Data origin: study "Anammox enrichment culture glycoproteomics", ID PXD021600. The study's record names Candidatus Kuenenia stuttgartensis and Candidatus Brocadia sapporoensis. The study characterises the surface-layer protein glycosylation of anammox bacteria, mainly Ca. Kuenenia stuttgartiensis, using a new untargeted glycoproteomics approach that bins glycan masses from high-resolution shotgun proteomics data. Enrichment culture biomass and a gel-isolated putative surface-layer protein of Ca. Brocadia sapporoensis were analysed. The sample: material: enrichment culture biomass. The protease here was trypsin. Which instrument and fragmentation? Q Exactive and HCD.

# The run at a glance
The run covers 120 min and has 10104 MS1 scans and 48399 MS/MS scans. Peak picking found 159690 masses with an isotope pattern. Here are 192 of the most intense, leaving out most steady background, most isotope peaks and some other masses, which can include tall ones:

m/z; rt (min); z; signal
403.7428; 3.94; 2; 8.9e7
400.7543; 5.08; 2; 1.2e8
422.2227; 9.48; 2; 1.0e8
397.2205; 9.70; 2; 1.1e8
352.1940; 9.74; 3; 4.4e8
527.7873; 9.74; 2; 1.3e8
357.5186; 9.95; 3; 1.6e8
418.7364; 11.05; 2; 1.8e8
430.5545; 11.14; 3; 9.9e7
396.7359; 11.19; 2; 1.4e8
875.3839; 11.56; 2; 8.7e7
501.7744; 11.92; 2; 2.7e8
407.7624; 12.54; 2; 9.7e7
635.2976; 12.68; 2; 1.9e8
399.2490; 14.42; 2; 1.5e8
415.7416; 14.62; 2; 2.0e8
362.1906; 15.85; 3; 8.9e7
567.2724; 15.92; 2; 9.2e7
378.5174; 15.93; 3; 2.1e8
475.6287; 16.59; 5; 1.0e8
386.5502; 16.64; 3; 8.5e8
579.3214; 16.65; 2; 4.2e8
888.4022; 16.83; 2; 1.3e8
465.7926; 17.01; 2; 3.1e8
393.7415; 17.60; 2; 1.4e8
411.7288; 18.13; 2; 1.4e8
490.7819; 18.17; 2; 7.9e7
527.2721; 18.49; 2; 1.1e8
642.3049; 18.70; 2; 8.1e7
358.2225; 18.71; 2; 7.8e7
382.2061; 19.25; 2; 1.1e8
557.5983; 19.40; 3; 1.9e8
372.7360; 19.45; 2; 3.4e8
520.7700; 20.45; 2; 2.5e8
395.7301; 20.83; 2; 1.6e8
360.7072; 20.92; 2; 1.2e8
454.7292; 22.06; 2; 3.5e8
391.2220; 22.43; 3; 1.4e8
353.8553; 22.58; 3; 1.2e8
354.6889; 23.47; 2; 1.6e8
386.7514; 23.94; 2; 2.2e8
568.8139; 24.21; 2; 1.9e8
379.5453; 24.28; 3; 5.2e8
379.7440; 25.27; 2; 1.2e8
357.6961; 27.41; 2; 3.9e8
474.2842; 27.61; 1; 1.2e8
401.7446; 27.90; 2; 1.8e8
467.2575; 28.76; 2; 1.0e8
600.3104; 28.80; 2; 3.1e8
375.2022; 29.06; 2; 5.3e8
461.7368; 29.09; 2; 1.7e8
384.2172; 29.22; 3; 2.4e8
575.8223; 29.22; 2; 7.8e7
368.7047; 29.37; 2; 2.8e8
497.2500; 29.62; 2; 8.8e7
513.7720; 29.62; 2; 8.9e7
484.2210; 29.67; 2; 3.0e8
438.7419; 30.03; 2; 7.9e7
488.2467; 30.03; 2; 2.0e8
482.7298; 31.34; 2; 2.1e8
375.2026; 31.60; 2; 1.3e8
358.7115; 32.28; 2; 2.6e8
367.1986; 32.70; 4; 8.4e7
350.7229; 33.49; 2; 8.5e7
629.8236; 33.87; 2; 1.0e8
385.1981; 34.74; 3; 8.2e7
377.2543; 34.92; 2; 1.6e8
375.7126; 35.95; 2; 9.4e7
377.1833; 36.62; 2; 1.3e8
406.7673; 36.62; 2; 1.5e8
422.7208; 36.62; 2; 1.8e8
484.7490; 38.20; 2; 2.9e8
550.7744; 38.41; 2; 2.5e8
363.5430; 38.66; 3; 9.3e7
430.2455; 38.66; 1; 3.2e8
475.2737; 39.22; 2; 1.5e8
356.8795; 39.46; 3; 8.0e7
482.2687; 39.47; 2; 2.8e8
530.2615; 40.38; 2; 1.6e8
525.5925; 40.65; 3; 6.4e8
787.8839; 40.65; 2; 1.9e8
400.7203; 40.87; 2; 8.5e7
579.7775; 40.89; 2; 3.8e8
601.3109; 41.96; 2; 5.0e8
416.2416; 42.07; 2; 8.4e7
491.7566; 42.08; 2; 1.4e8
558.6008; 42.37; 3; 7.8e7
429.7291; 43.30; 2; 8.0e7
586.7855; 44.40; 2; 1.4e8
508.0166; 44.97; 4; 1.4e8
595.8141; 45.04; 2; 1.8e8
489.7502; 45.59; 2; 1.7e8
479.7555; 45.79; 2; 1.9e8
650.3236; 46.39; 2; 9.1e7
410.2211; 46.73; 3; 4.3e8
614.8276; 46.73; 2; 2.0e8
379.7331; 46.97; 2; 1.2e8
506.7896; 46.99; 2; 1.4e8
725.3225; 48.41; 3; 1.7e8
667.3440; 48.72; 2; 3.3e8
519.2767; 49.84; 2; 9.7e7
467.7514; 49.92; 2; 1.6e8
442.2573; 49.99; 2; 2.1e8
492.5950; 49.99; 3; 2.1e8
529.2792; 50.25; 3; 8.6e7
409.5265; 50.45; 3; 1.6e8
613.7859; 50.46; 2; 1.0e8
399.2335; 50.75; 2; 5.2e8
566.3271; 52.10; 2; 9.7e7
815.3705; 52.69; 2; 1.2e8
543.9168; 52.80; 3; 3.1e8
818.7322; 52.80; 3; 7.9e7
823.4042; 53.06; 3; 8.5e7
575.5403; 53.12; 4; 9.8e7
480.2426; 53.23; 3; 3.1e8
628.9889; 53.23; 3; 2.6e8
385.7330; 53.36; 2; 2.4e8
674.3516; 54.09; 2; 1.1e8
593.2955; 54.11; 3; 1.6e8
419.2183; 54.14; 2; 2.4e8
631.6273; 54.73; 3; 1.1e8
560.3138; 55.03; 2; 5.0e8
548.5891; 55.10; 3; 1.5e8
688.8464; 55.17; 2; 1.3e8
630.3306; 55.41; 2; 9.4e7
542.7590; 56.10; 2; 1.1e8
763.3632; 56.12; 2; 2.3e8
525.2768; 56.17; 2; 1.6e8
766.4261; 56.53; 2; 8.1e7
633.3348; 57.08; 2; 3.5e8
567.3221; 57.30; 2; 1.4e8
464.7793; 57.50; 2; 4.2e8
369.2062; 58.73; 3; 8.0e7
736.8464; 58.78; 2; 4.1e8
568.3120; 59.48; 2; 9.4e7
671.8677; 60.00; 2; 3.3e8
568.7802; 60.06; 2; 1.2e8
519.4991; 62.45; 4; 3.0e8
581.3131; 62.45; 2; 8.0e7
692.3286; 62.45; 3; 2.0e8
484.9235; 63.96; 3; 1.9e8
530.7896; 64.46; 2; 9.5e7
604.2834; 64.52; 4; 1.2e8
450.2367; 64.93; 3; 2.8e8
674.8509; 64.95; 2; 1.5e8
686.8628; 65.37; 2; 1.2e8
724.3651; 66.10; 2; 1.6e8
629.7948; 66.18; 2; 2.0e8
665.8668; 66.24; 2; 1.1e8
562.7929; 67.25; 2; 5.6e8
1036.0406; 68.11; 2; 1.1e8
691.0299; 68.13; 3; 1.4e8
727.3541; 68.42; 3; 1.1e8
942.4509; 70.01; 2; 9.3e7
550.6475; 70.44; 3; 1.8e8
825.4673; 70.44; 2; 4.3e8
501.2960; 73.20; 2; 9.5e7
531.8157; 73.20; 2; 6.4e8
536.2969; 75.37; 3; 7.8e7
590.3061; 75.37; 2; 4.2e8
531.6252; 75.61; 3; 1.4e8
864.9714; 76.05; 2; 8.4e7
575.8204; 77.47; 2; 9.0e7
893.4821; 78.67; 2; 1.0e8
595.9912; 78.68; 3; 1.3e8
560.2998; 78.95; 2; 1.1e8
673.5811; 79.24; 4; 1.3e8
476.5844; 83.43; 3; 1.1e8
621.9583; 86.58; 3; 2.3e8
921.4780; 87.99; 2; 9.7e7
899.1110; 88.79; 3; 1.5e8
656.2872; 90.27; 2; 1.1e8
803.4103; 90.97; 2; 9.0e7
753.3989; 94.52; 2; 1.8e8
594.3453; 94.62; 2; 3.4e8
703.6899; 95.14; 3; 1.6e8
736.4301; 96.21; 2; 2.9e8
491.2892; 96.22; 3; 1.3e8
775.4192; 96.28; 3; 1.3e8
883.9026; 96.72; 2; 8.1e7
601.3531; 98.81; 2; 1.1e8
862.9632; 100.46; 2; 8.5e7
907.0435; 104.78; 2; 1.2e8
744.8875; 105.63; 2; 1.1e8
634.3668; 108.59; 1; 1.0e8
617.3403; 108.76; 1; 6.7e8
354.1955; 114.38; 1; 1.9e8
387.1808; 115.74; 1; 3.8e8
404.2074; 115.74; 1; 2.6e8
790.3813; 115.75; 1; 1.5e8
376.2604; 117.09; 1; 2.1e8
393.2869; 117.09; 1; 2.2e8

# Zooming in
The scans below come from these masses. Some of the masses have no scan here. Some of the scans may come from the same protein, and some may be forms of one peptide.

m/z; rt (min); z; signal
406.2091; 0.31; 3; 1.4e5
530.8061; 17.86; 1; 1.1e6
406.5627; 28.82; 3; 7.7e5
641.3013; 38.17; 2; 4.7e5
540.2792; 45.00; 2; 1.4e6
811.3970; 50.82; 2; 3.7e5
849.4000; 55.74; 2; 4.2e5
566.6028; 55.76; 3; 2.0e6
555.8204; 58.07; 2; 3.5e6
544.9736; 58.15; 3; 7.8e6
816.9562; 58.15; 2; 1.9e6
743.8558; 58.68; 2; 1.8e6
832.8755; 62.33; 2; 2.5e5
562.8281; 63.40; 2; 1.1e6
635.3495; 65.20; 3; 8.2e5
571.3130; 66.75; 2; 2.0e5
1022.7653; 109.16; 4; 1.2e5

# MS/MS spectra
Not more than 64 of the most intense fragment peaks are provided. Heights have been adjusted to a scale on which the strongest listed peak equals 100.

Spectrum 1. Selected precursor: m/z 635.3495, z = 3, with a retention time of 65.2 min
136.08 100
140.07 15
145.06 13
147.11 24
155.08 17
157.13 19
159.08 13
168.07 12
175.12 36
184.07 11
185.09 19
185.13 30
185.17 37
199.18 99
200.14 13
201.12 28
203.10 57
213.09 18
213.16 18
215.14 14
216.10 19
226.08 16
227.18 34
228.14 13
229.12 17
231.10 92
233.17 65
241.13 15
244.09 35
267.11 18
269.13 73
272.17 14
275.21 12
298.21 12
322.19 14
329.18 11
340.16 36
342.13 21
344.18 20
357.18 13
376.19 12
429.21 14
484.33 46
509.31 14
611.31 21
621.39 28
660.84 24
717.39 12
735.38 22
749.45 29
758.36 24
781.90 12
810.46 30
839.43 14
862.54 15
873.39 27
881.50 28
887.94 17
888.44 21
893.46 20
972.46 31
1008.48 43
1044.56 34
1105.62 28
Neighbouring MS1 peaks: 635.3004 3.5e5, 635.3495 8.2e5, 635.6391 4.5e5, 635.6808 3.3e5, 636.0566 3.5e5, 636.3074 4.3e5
Call: TELVENINEIQHPIVR
How sure: near certain, 99%
Lower-ranked matches: nothing close
Labelled peaks:
136.08 100 ?
140.07 15 ?
145.06 13 ?
147.11 24 ?
155.08 17 ?
157.13 19 ?
159.08 13 ?
168.07 12 ?
175.12 36 y1
184.07 11 ?
185.09 19 ?
185.13 30 ?
185.17 37 ?
199.18 99 ?
200.14 13 ?
201.12 28 ?
203.10 57 a2
213.09 18 b2-H2O
213.16 18 ?
215.14 14 ?
216.10 19 ?
226.08 16 ?
227.18 34 ?
228.14 13 ?
229.12 17 ?
231.10 92 b2
233.17 65 ?
241.13 15 ?
244.09 35 ?
267.11 18 ?
269.13 73 ?
272.17 14 ?
275.21 12 ?
298.21 12 ?
322.19 14 ?
329.18 11 ?
340.16 36 ?
342.13 21 ?
344.18 20 b3
357.18 13 ENI internal
376.19 12 ?
429.21 14 ?
484.33 46 y4
509.31 14 ?
611.31 21 ?
621.39 28 y5
660.84 24 ?
717.39 12 ?
735.38 22 ?
749.45 29 y6
758.36 24 ?
781.90 12 ?
810.46 30 ?
839.43 14 ?
862.54 15 y7
873.39 27 ?
881.50 28 ?
887.94 17 ?
888.44 21 ?
893.46 20 ?
972.46 31 ?
1008.48 43 ?
1044.56 34 ?
1105.62 28 y9

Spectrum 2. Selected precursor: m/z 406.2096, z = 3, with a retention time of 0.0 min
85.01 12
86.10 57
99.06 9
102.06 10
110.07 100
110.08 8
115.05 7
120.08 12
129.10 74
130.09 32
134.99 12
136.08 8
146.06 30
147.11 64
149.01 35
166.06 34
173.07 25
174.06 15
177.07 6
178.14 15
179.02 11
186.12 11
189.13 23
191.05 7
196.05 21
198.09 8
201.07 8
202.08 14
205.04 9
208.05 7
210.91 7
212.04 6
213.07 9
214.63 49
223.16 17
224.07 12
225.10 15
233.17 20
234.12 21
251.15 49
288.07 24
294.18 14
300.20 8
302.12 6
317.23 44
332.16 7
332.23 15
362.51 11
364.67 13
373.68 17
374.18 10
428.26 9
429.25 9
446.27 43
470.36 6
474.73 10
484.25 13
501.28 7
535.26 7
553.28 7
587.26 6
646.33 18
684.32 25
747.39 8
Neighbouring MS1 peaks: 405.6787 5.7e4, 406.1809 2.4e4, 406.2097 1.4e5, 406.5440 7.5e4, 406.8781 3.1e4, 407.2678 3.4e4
Call: no confident match

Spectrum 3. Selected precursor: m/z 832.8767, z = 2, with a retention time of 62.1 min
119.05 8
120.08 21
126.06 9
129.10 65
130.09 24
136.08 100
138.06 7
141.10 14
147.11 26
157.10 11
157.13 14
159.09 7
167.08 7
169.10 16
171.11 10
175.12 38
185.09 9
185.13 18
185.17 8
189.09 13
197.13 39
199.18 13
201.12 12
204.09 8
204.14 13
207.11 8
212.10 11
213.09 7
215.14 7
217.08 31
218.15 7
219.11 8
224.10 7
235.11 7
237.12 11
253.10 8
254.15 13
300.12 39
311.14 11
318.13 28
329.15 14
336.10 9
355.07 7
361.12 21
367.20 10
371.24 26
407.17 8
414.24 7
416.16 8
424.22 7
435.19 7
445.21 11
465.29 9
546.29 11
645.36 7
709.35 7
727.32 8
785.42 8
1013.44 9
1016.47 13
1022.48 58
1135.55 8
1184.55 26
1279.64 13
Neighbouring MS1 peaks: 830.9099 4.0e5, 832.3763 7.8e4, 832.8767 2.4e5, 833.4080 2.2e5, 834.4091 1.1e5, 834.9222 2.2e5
Call: SETYPAFEYEEATK
How sure: very likely, 90%
Lower-ranked matches: nothing close
Labelled peaks:
119.05 8 ?
120.08 21 imm F
126.06 9 ?
129.10 65 y1-H2O
130.09 24 y1-NH3
136.08 100 imm Y
138.06 7 ?
141.10 14 ?
147.11 26 y1
157.10 11 ?
157.13 14 ?
159.09 7 ?
167.08 7 ?
169.10 16 ?
171.11 10 ?
175.12 38 ?
185.09 9 ?
185.13 18 ?
185.17 8 ?
189.09 13 a2
197.13 39 ?
199.18 13 ?
201.12 12 ?
204.09 8 ?
204.14 13 ?
207.11 8 ?
212.10 11 ?
213.09 7 ?
215.14 7 ?
217.08 31 b2
218.15 7 ?
219.11 8 ?
224.10 7 ?
235.11 7 ?
237.12 11 ?
253.10 8 ?
254.15 13 ?
300.12 39 b3-H2O
311.14 11 ?
318.13 28 b3
329.15 14 ?
336.10 9 ?
355.07 7 ?
361.12 21 ?
367.20 10 ?
371.24 26 ?
407.17 8 ?
414.24 7 ?
416.16 8 ?
424.22 7 ?
435.19 7 ?
445.21 11 PAFE internal
465.29 9 ?
546.29 11 ?
645.36 7 ?
709.35 7 ?
727.32 8 ?
785.42 8 ?
1013.44 9 ?
1016.47 13 y8
1022.48 58 ?
1135.55 8 ?
1184.55 26 y10
1279.64 13 ?

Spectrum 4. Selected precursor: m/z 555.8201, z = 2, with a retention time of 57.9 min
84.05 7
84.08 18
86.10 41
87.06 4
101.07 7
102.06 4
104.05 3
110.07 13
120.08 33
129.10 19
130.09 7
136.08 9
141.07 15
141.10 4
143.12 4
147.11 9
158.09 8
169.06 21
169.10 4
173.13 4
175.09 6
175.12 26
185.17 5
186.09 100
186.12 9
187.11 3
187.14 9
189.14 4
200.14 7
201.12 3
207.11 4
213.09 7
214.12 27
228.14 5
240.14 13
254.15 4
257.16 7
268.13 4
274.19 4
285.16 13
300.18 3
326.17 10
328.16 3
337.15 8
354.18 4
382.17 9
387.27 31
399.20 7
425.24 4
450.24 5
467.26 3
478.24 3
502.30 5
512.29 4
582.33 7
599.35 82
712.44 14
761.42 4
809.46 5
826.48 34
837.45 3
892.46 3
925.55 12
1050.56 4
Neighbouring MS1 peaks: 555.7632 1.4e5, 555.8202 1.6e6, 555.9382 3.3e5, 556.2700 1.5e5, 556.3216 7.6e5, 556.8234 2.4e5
Call: ANVNIPDIVR
How sure: near certain, 99%
Lower-ranked matches: nothing close
Labelled peaks:
84.05 7 ?
84.08 18 ?
86.10 41 imm L/I
87.06 4 imm N
101.07 7 ?
102.06 4 ?
104.05 3 ?
110.07 13 ?
120.08 33 ?
129.10 19 ?
130.09 7 ?
136.08 9 ?
141.07 15 ?
141.10 4 ?
143.12 4 ?
147.11 9 ?
158.09 8 a2
169.06 21 b2-NH3
169.10 4 ?
173.13 4 ?
175.09 6 ?
175.12 26 y1
185.17 5 ?
186.09 100 b2
186.12 9 NV-CO internal
187.11 3 ?
187.14 9 ?
189.14 4 ?
200.14 7 NI-CO internal
201.12 3 ?
207.11 4 ?
213.09 7 PD internal
214.12 27 NV internal
228.14 5 NI internal
240.14 13 ?
254.15 4 ?
257.16 7 a3
268.13 4 b3-NH3
274.19 4 y2
285.16 13 b3
300.18 3 y5^2+
326.17 10 IPD internal
328.16 3 NVN internal
337.15 8 ?
354.18 4 ?
382.17 9 b4-NH3
387.27 31 y3
399.20 7 b4
425.24 4 PDIV internal
450.24 5 ?
467.26 3 ?
478.24 3 ?
502.30 5 y4
512.29 4 b5
582.33 7 y5-NH3
599.35 82 y5
712.44 14 y6
761.42 4 ?
809.46 5 y7-NH3
826.48 34 y7
837.45 3 b8
892.46 3 ?
925.55 12 y8
1050.56 4 ?

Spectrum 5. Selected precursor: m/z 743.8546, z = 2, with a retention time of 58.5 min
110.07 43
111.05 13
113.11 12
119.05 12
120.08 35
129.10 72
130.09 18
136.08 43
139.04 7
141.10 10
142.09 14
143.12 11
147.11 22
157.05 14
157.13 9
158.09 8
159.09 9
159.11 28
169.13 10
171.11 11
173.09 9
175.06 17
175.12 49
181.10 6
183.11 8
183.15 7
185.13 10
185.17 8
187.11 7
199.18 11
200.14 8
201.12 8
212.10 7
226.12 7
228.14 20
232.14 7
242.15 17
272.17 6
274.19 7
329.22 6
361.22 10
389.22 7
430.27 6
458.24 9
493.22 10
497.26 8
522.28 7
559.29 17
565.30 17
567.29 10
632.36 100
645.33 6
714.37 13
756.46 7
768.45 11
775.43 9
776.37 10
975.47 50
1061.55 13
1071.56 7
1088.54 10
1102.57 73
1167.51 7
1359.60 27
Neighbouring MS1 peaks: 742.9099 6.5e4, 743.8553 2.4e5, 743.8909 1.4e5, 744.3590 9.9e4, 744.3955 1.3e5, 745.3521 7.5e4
Call: unassigned

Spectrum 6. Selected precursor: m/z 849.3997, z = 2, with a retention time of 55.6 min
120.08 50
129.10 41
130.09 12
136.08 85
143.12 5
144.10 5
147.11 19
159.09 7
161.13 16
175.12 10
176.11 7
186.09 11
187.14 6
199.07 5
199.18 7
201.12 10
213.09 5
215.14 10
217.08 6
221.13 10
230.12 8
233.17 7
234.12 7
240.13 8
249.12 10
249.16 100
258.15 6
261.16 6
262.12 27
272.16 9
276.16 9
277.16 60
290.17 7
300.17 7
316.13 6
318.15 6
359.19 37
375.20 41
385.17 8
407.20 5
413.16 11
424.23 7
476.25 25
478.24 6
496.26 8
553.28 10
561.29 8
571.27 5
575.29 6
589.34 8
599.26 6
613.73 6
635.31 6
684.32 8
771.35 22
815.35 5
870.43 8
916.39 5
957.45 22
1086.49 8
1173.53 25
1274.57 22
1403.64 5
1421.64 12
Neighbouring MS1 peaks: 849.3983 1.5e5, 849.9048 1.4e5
Call: YLFTSESVSMGHPDK
How sure: near certain, 99%
Lower-ranked matches: nothing close
Labelled peaks:
120.08 50 imm F
129.10 41 y1-H2O
130.09 12 y1-NH3
136.08 85 imm Y
143.12 5 ?
144.10 5 ?
147.11 19 y1
159.09 7 ?
161.13 16 ?
175.12 10 ?
176.11 7 ?
186.09 11 ?
187.14 6 ?
199.07 5 SE-H2O internal
199.18 7 ?
201.12 10 ?
213.09 5 PD internal
215.14 10 ?
217.08 6 SE internal
221.13 10 FT-CO internal
230.12 8 ?
233.17 7 LF-CO internal
234.12 7 ?
240.13 8 ?
249.12 10 FT internal
249.16 100 a2
258.15 6 ?
261.16 6 LF internal
262.12 27 ?
272.16 9 ?
276.16 9 ?
277.16 60 b2
290.17 7 ?
300.17 7 ?
316.13 6 ?
318.15 6 ?
359.19 37 y3
375.20 41 ?
385.17 8 ?
407.20 5 ?
413.16 11 SMGH internal
424.23 7 b3
476.25 25 ?
478.24 6 y4-H2O
496.26 8 y4
553.28 10 y5
561.29 8 ?
571.27 5 ?
575.29 6 ?
589.34 8 ?
599.26 6 ?
613.73 6 ?
635.31 6 ?
684.32 8 y6
771.35 22 y7
815.35 5 ?
870.43 8 y8
916.39 5 ?
957.45 22 y9
1086.49 8 y10
1173.53 25 y11
1274.57 22 y12
1403.64 5 y13-H2O
1421.64 12 y13

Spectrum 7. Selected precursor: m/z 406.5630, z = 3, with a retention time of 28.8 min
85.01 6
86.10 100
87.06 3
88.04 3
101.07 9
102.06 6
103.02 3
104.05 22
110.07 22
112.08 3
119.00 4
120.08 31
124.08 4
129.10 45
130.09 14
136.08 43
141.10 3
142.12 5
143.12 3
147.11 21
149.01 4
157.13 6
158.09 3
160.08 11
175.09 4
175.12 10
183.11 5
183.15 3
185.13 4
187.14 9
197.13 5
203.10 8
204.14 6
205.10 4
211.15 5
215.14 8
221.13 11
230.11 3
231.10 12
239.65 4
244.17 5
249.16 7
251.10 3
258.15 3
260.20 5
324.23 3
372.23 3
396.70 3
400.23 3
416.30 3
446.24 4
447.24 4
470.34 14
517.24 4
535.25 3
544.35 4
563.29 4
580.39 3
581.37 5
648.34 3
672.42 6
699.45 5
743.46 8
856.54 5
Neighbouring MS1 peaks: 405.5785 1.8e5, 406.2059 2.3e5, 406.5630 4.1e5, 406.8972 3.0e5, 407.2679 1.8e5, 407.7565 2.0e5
Call: MTELAQQLRK
How sure: near certain, 98%
Lower-ranked matches: nothing close
Labelled peaks:
85.01 6 ?
86.10 100 imm L/I
87.06 3 ?
88.04 3 ?
101.07 9 imm Q
102.06 6 imm E
103.02 3 ?
104.05 22 imm M
110.07 22 ?
112.08 3 ?
119.00 4 ?
120.08 31 ?
124.08 4 ?
129.10 45 y1-H2O
130.09 14 y1-NH3
136.08 43 ?
141.10 3 ?
142.12 5 ?
143.12 3 ?
147.11 21 y1
149.01 4 ?
157.13 6 ?
158.09 3 ?
160.08 11 ?
175.09 4 ?
175.12 10 ?
183.11 5 ?
183.15 3 ?
185.13 4 ?
187.14 9 ?
197.13 5 ?
203.10 8 ?
204.14 6 ?
205.10 4 a2
211.15 5 ?
215.14 8 ?
221.13 11 ?
230.11 3 ?
231.10 12 ?
239.65 4 ?
244.17 5 ?
249.16 7 ?
251.10 3 ?
258.15 3 ?
260.20 5 ?
324.23 3 ?
372.23 3 y6^2+
396.70 3 ?
400.23 3 ?
416.30 3 y3
446.24 4 ?
447.24 4 ?
470.34 14 ?
517.24 4 ?
535.25 3 ?
544.35 4 y4
563.29 4 ?
580.39 3 ?
581.37 5 ?
648.34 3 ?
672.42 6 y5
699.45 5 ?
743.46 8 y6
856.54 5 y7

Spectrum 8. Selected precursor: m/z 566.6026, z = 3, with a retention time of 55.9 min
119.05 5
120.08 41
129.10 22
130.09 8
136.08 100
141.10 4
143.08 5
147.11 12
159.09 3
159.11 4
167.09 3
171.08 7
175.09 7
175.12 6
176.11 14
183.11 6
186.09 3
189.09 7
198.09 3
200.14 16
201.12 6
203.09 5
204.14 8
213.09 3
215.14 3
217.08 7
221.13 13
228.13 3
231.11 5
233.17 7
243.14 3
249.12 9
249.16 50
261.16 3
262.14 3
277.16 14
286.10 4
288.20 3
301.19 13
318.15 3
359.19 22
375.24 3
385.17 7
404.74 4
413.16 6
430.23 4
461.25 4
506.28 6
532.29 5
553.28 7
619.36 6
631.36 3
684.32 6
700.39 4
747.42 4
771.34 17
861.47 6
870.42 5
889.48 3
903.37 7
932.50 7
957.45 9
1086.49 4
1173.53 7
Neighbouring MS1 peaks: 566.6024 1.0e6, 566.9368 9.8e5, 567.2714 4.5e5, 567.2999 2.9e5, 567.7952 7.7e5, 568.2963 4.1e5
The same neutral mass as scan 6, in a different charge state and at about the same time. Shared peaks include scan 6's y3, y5, y6, y7, y8, y9, y10 and y11.
Call: YLFTSESVSMGHPDK
How sure: near certain, 99%
Lower-ranked matches: nothing close
Labelled peaks:
119.05 5 ?
120.08 41 imm F
129.10 22 y1-H2O
130.09 8 y1-NH3
136.08 100 imm Y
141.10 4 ?
143.08 5 ?
147.11 12 y1
159.09 3 ?
159.11 4 ?
167.09 3 ?
171.08 7 TS-H2O internal
175.09 7 ?
175.12 6 ?
176.11 14 ?
183.11 6 ?
186.09 3 ?
189.09 7 TS internal
198.09 3 ?
200.14 16 ?
201.12 6 ?
203.09 5 ?
204.14 8 ?
213.09 3 PD internal
215.14 3 ?
217.08 7 SE internal
221.13 13 FT-CO internal
228.13 3 ?
231.11 5 FT-H2O internal
233.17 7 LF-CO internal
243.14 3 ?
249.12 9 FT internal
249.16 50 a2
261.16 3 LF internal
262.14 3 y2
277.16 14 b2
286.10 4 ?
288.20 3 ?
301.19 13 ?
318.15 3 VSM internal
359.19 22 y3
375.24 3 ?
385.17 7 ?
404.74 4 ?
413.16 6 SMGH internal
430.23 4 ?
461.25 4 ?
506.28 6 ?
532.29 5 ?
553.28 7 y5
619.36 6 ?
631.36 3 ?
684.32 6 y6
700.39 4 ?
747.42 4 ?
771.34 17 y7
861.47 6 ?
870.42 5 y8
889.48 3 ?
903.37 7 ?
932.50 7 ?
957.45 9 y9
1086.49 4 y10
1173.53 7 y11

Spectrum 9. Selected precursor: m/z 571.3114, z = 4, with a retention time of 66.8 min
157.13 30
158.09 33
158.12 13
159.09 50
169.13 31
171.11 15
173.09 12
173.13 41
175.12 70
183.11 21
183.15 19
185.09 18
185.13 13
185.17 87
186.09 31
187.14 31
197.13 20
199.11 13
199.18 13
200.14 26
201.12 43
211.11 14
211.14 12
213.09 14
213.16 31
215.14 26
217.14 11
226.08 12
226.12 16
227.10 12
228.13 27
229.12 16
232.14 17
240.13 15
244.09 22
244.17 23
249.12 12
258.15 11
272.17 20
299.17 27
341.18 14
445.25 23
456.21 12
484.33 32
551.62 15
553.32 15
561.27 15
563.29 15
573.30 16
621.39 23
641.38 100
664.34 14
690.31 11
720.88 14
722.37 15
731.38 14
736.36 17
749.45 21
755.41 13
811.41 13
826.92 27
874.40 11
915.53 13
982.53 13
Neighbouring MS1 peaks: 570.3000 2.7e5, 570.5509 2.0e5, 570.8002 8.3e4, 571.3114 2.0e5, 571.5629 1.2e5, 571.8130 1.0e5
Compared with scan 1, the neutral mass is about 378.19 Da heavier. Shared peaks include that scan's y1, y4, y5 and y6. Moved by the same mass: scan 1's b3 to 722.37 (b6 here).
Call: YSKTELVENINEIQHPIVR
How sure: very likely, 90%
Lower-ranked matches: nothing close
Labelled peaks:
157.13 30 ?
158.09 33 y1-NH3
158.12 13 ?
159.09 50 ?
169.13 31 ?
171.11 15 ?
173.09 12 ?
173.13 41 ?
175.12 70 y1
183.11 21 ?
183.15 19 ?
185.09 18 ?
185.13 13 ?
185.17 87 ?
186.09 31 ?
187.14 31 ?
197.13 20 ?
199.11 13 ?
199.18 13 ?
200.14 26 ?
201.12 43 ?
211.11 14 ?
211.14 12 ?
213.09 14 ?
213.16 31 ?
215.14 26 ?
217.14 11 ?
226.08 12 ?
226.12 16 ?
227.10 12 ?
228.13 27 ?
229.12 16 ?
232.14 17 ?
240.13 15 ?
244.09 22 ?
244.17 23 ?
249.12 12 ?
258.15 11 ?
272.17 20 ?
299.17 27 ?
341.18 14 ?
445.25 23 ?
456.21 12 ?
484.33 32 y4
551.62 15 ?
553.32 15 y9^2+
561.27 15 ?
563.29 15 ?
573.30 16 ?
621.39 23 y5
641.38 100 ?
664.34 14 ?
690.31 11 ?
720.88 14 ?
722.37 15 b6
731.38 14 ?
736.36 17 ?
749.45 21 y6
755.41 13 ?
811.41 13 ?
826.92 27 ?
874.40 11 ?
915.53 13 ?
982.53 13 ?

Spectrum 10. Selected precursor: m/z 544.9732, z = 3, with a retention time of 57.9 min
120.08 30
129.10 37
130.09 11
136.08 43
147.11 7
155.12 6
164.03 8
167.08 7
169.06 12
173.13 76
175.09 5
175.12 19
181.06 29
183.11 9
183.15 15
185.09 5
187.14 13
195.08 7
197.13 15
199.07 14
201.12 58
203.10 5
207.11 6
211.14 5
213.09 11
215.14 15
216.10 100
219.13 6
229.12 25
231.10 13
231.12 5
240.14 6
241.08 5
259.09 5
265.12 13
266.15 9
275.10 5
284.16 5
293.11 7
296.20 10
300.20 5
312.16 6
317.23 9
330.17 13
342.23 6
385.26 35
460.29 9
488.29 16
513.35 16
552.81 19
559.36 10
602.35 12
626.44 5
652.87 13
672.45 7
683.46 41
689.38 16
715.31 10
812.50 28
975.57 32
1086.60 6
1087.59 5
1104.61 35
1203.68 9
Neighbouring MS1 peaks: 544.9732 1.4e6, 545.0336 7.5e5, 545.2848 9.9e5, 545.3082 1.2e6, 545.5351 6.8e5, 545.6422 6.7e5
Call: SQITVEYEGLKPIR
How sure: near certain, 99%
Lower-ranked matches: nothing close
Labelled peaks:
120.08 30 ?
129.10 37 ?
130.09 11 ?
136.08 43 imm Y
147.11 7 ?
155.12 6 ?
164.03 8 ?
167.08 7 ?
169.06 12 ?
173.13 76 TV-CO internal
175.09 5 ?
175.12 19 y1
181.06 29 ?
183.11 9 TV-H2O internal
183.15 15 PI-CO internal
185.09 5 ?
187.14 13 IT-CO internal
195.08 7 ?
197.13 15 IT-H2O internal
199.07 14 b2-NH3
201.12 58 TV internal
203.10 5 ?
207.11 6 ?
211.14 5 PI internal
213.09 11 ?
215.14 15 IT internal
216.10 100 b2
219.13 6 ?
229.12 25 VE internal
231.10 13 ?
231.12 5 ?
240.14 6 ?
241.08 5 ?
259.09 5 ?
265.12 13 EY-CO internal
266.15 9 ?
275.10 5 EY-H2O internal
284.16 5 ?
293.11 7 EY internal
296.20 10 ?
300.20 5 ?
312.16 6 b3-NH3
317.23 9 ?
330.17 13 TVE internal
342.23 6 y6^2+
385.26 35 y3
460.29 9 ?
488.29 16 y8^2+
513.35 16 y4
552.81 19 y9^2+
559.36 10 ?
602.35 12 y10^2+
626.44 5 y5
652.87 13 y11^2+
672.45 7 ?
683.46 41 y6
689.38 16 ?
715.31 10 ?
812.50 28 y7
975.57 32 y8
1086.60 6 y9-H2O
1087.59 5 y9-NH3
1104.61 35 y9
1203.68 9 y10

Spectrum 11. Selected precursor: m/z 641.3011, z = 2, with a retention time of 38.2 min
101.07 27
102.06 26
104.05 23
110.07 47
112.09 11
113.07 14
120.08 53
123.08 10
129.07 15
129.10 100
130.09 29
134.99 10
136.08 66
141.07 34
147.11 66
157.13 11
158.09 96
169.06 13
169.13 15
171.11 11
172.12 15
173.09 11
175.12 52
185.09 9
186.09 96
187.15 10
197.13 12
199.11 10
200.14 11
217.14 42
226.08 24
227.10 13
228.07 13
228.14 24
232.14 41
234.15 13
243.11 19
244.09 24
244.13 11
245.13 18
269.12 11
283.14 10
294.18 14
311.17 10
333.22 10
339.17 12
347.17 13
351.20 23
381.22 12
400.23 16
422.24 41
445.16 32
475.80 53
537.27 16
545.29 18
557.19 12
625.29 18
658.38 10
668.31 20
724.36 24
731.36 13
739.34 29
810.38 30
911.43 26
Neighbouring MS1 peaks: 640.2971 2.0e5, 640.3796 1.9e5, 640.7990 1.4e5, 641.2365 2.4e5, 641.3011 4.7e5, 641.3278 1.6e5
Call: NAGQTAAMDAGFK
How sure: near certain, 99%
Lower-ranked matches: nothing close
Labelled peaks:
101.07 27 imm Q
102.06 26 ?
104.05 23 imm M
110.07 47 ?
112.09 11 ?
113.07 14 ?
120.08 53 imm F
123.08 10 ?
129.07 15 ?
129.10 100 y1-H2O
130.09 29 y1-NH3
134.99 10 ?
136.08 66 ?
141.07 34 ?
147.11 66 y1
157.13 11 ?
158.09 96 a2
169.06 13 b2-NH3
169.13 15 ?
171.11 11 ?
172.12 15 ?
173.09 11 ?
175.12 52 ?
185.09 9 ?
186.09 96 b2
187.15 10 ?
197.13 12 ?
199.11 10 ?
200.14 11 ?
217.14 42 ?
226.08 24 b3-NH3
227.10 13 ?
228.07 13 ?
228.14 24 ?
232.14 41 ?
234.15 13 ?
243.11 19 b3
244.09 24 DAG internal
244.13 11 TAA internal
245.13 18 ?
269.12 11 ?
283.14 10 ?
294.18 14 y2
311.17 10 ?
333.22 10 ?
339.17 12 ?
347.17 13 ?
351.20 23 y3
381.22 12 ?
400.23 16 ?
422.24 41 y4
445.16 32 ?
475.80 53 ?
537.27 16 y5
545.29 18 ?
557.19 12 ?
625.29 18 ?
658.38 10 ?
668.31 20 y6
724.36 24 ?
731.36 13 ?
739.34 29 y7
810.38 30 y8
911.43 26 y9

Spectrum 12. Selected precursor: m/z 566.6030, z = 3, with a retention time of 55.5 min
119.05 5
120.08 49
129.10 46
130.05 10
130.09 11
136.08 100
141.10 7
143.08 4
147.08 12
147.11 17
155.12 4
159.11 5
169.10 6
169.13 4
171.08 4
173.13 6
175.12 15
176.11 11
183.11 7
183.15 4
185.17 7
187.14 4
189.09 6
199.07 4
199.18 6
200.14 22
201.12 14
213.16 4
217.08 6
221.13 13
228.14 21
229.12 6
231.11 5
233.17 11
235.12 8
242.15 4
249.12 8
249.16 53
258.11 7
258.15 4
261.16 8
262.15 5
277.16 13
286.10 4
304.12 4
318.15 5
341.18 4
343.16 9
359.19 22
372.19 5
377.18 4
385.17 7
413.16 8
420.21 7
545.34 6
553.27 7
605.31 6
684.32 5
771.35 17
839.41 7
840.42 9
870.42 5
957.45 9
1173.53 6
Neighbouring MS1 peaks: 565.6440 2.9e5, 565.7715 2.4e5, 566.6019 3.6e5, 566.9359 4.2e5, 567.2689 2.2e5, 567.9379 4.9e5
Same precursor as scan 8 and at about the same time. Shared peaks include scan 8's y1, y3, y5, y6, y7, y8, y9 and y11.
Call: YLFTSESVSMGHPDK
How sure: near certain, 99%
Lower-ranked matches: nothing close
Labelled peaks:
119.05 5 ?
120.08 49 imm F
129.10 46 y1-H2O
130.05 10 ?
130.09 11 y1-NH3
136.08 100 imm Y
141.10 7 ?
143.08 4 ?
147.08 12 ?
147.11 17 y1
155.12 4 ?
159.11 5 ?
169.10 6 ?
169.13 4 ?
171.08 4 TS-H2O internal
173.13 6 ?
175.12 15 ?
176.11 11 ?
183.11 7 ?
183.15 4 ?
185.17 7 ?
187.14 4 ?
189.09 6 TS internal
199.07 4 SE-H2O internal
199.18 6 ?
200.14 22 ?
201.12 14 ?
213.16 4 ?
217.08 6 SE internal
221.13 13 FT-CO internal
228.14 21 ?
229.12 6 ?
231.11 5 FT-H2O internal
233.17 11 LF-CO internal
235.12 8 HP internal
242.15 4 ?
249.12 8 FT internal
249.16 53 a2
258.11 7 ?
258.15 4 ?
261.16 8 LF internal
262.15 5 ?
277.16 13 b2
286.10 4 SES-H2O internal
304.12 4 SES internal
318.15 5 ?
341.18 4 y3-H2O
343.16 9 ?
359.19 22 y3
372.19 5 ?
377.18 4 ?
385.17 7 ?
413.16 8 SMGH internal
420.21 7 ?
545.34 6 ?
553.27 7 y5
605.31 6 ?
684.32 5 y6
771.35 17 y7
839.41 7 ?
840.42 9 ?
870.42 5 y8
957.45 9 y9
1173.53 6 y11

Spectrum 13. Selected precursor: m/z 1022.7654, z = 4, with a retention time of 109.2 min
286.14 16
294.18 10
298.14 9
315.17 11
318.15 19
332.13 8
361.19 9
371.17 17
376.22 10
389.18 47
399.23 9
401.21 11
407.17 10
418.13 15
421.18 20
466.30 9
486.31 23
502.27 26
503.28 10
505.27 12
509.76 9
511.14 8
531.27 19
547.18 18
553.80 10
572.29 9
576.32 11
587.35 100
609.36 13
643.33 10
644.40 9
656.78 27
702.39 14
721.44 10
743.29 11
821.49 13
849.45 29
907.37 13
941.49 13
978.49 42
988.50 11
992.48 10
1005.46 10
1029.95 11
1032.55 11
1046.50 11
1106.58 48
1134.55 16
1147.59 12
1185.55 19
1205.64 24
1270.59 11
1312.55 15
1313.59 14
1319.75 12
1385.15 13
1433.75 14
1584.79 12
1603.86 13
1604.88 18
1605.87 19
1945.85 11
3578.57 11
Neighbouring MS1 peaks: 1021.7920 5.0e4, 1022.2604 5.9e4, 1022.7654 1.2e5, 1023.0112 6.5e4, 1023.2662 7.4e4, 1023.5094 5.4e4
Call: no peptide assigned

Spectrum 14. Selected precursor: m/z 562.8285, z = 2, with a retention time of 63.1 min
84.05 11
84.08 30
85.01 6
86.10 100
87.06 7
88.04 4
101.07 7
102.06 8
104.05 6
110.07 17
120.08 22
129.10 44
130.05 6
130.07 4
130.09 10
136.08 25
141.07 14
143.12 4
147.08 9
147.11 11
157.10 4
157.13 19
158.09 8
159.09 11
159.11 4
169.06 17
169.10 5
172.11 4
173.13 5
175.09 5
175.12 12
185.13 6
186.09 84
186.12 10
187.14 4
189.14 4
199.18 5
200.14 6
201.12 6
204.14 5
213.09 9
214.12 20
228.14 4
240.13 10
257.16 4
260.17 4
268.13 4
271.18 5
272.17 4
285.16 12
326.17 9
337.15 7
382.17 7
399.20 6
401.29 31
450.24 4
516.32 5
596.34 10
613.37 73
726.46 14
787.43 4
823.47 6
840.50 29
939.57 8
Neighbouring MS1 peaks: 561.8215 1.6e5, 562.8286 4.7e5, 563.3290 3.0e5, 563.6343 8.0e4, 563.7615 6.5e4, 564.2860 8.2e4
Against scan 4, this peptide measures about 14.02 Da heavier. The peaks in common include scan 4's b2, b3 and b4. Moved by the same mass: scan 4's y1 to 189.14, y3 to 401.29, y4 to 516.32, y5 to 613.37, y6 to 726.46.
Call: ANVNIPDIVR[Methyl]
How sure: likely, 70%
Lower-ranked matches: ANVNIPD[Methyl]IVR [long shot, 10%]
Labelled peaks, assuming the first:
84.05 11 ?
84.08 30 ?
85.01 6 ?
86.10 100 imm L/I
87.06 7 imm N
88.04 4 imm D
101.07 7 ?
102.06 8 ?
104.05 6 ?
110.07 17 ?
120.08 22 ?
129.10 44 ?
130.05 6 ?
130.07 4 ?
130.09 10 ?
136.08 25 ?
141.07 14 ?
143.12 4 ?
147.08 9 ?
147.11 11 ?
157.10 4 ?
157.13 19 ?
158.09 8 a2
159.09 11 ?
159.11 4 ?
169.06 17 b2-NH3
169.10 5 ?
172.11 4 y1-NH3
173.13 5 ?
175.09 5 ?
175.12 12 ?
185.13 6 ?
186.09 84 b2
186.12 10 NV-CO internal
187.14 4 ?
189.14 4 y1
199.18 5 ?
200.14 6 NI-CO internal
201.12 6 ?
204.14 5 ?
213.09 9 PD internal
214.12 20 NV internal
228.14 4 NI internal
240.13 10 ?
257.16 4 a3
260.17 4 ?
268.13 4 b3-NH3
271.18 5 y2-NH3
272.17 4 ?
285.16 12 b3
326.17 9 IPD internal
337.15 7 ?
382.17 7 b4-NH3
399.20 6 b4
401.29 31 y3
450.24 4 ?
516.32 5 y4
596.34 10 y5-NH3
613.37 73 y5
726.46 14 y6
787.43 4 ?
823.47 6 y7-NH3
840.50 29 y7
939.57 8 y8

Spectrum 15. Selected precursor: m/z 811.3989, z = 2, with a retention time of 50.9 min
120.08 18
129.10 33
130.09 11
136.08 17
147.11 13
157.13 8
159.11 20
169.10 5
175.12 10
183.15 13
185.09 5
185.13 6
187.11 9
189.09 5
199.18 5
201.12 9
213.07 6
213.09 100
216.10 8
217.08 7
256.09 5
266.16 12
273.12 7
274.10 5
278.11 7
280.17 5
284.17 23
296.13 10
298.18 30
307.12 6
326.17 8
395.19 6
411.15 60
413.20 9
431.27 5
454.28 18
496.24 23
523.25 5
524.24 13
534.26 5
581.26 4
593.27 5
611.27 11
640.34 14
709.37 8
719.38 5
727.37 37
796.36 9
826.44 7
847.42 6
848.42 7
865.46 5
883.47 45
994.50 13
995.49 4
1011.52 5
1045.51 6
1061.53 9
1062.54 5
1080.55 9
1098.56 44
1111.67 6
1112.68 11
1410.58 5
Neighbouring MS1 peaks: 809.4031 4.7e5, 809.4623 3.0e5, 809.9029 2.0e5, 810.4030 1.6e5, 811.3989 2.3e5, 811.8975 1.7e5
Call: [Gln->pyro-Glu]-QSPDISQGVSGEGLHK
How sure: near certain, 99%
Lower-ranked matches: nothing close
Labelled peaks:
120.08 18 ?
129.10 33 y1-H2O
130.09 11 y1-NH3
136.08 17 ?
147.11 13 y1
157.13 8 ?
159.11 20 VS-CO internal
169.10 5 VS-H2O internal
175.12 10 ?
183.15 13 ?
185.09 5 SP internal
185.13 6 ?
187.11 9 VS internal
189.09 5 ?
199.18 5 ?
201.12 9 IS internal
213.07 6 ?
213.09 100 PD internal
216.10 8 SQ internal
217.08 7 ?
256.09 5 SGE-H2O internal
266.16 12 y2-H2O
273.12 7 SQG internal
274.10 5 SGE internal
278.11 7 b3-H2O
280.17 5 ?
284.17 23 y2
296.13 10 b3
298.18 30 ?
307.12 6 ?
326.17 8 PDI internal
395.19 6 ?
411.15 60 b4
413.20 9 SPDI internal
431.27 5 ?
454.28 18 y4
496.24 23 a5
523.25 5 ?
524.24 13 b5
534.26 5 ?
581.26 4 ?
593.27 5 b6-H2O
611.27 11 b6
640.34 14 y6
709.37 8 y7-H2O
719.38 5 ?
727.37 37 y7
796.36 9 b8
826.44 7 y8
847.42 6 ?
848.42 7 ?
865.46 5 y9-H2O
883.47 45 y9
994.50 13 y10-NH3
995.49 4 ?
1011.52 5 y10
1045.51 6 ?
1061.53 9 ?
1062.54 5 ?
1080.55 9 y11-H2O
1098.56 44 y11
1111.67 6 ?
1112.68 11 ?
1410.58 5 ?

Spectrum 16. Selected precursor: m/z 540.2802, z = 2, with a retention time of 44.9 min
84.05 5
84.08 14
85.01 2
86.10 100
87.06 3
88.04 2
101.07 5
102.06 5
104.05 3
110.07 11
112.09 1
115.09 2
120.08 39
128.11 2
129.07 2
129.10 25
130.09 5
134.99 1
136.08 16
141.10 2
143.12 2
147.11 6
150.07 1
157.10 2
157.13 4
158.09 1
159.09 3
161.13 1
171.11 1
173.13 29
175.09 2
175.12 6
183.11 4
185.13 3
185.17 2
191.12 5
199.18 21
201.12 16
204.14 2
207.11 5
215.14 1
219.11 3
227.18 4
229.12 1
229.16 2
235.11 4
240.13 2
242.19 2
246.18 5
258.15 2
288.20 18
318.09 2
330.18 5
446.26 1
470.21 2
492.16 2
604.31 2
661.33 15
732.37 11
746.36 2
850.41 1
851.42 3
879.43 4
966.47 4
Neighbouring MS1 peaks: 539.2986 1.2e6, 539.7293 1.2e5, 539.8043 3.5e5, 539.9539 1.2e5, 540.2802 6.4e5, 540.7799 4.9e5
Call: ISFAGGGSDLR
How sure: near certain, 99%
Lower-ranked matches: nothing close
Labelled peaks:
84.05 5 ?
84.08 14 ?
85.01 2 ?
86.10 100 imm L/I
87.06 3 ?
88.04 2 imm D
101.07 5 AG-CO internal
102.06 5 ?
104.05 3 ?
110.07 11 ?
112.09 1 imm R-NH3
115.09 2 ?
120.08 39 imm F
128.11 2 ?
129.07 2 AG internal
129.10 25 ?
130.09 5 ?
134.99 1 ?
136.08 16 ?
141.10 2 ?
143.12 2 ?
147.11 6 ?
150.07 1 ?
157.10 2 ?
157.13 4 ?
158.09 1 y1-NH3
159.09 3 ?
161.13 1 ?
171.11 1 ?
173.13 29 a2
175.09 2 ?
175.12 6 y1
183.11 4 b2-H2O
185.13 3 ?
185.17 2 ?
191.12 5 FA-CO internal
199.18 21 ?
201.12 16 b2
204.14 2 ?
207.11 5 SF-CO internal
215.14 1 ?
219.11 3 FA internal
227.18 4 ?
229.12 1 DL internal
229.16 2 ?
235.11 4 SF internal
240.13 2 ?
242.19 2 ?
246.18 5 ?
258.15 2 ?
288.20 18 y2
318.09 2 ?
330.18 5 b3-H2O
446.26 1 ?
470.21 2 ?
492.16 2 ?
604.31 2 y6
661.33 15 y7
732.37 11 y8
746.36 2 ?
850.41 1 ?
851.42 3 ?
879.43 4 y9
966.47 4 y10

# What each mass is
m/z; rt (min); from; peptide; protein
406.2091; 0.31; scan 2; unlabelled; -
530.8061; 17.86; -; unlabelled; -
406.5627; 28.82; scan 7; MTELAQQLRK; mvk
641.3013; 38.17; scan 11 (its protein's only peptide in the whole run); NAGQTAAMDAGFK; Putative dolichyl-phosphate beta-D-mannosyltransferase (Q1Q1N1) (rests on one peptide)
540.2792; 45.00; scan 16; ISFAGGGSDLR; mvk
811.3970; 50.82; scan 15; [Gln->pyro-Glu]-QSPDISQGVSGEGLHK; metK
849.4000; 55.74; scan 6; YLFTSESVSMGHPDK; metK
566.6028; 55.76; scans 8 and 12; YLFTSESVSMGHPDK; metK
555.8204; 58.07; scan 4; ANVNIPDIVR; metK
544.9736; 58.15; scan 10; SQITVEYEGLKPIR; metK
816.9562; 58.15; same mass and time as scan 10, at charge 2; SQITVEYEGLKPIR; metK
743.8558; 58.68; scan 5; unlabelled; -
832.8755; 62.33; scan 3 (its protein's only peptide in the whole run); SETYPAFEYEEATK; NAD/GMP synthase domain-containing protein (Q1Q698) (rests on one peptide)
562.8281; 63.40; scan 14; ANVNIPDIVR[Methyl] (uncertain); metK, if the peptide is right
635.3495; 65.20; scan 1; TELVENINEIQHPIVR; mvk
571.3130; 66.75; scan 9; YSKTELVENINEIQHPIVR; mvk
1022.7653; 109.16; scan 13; unlabelled; -

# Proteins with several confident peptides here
- Scans 1, 7, 9 and 16: 4 peptides of D,D-heptose 7-phosphate kinase (mvk, Q1Q6W6, Kuenenia stuttgartiensis). These scans cover residues 10-20, 55-73 and 219-228 of its 326 residues.
- Scans 4, 6, 8, 10, 12 and 15: 4 peptides of S-adenosylmethionine synthase (metK, Q1PUK4, Kuenenia stuttgartiensis). These scans cover residues 6-20, 63-72, 101-116 and 170-183 of its 388 residues. Scan 14 may belong here too.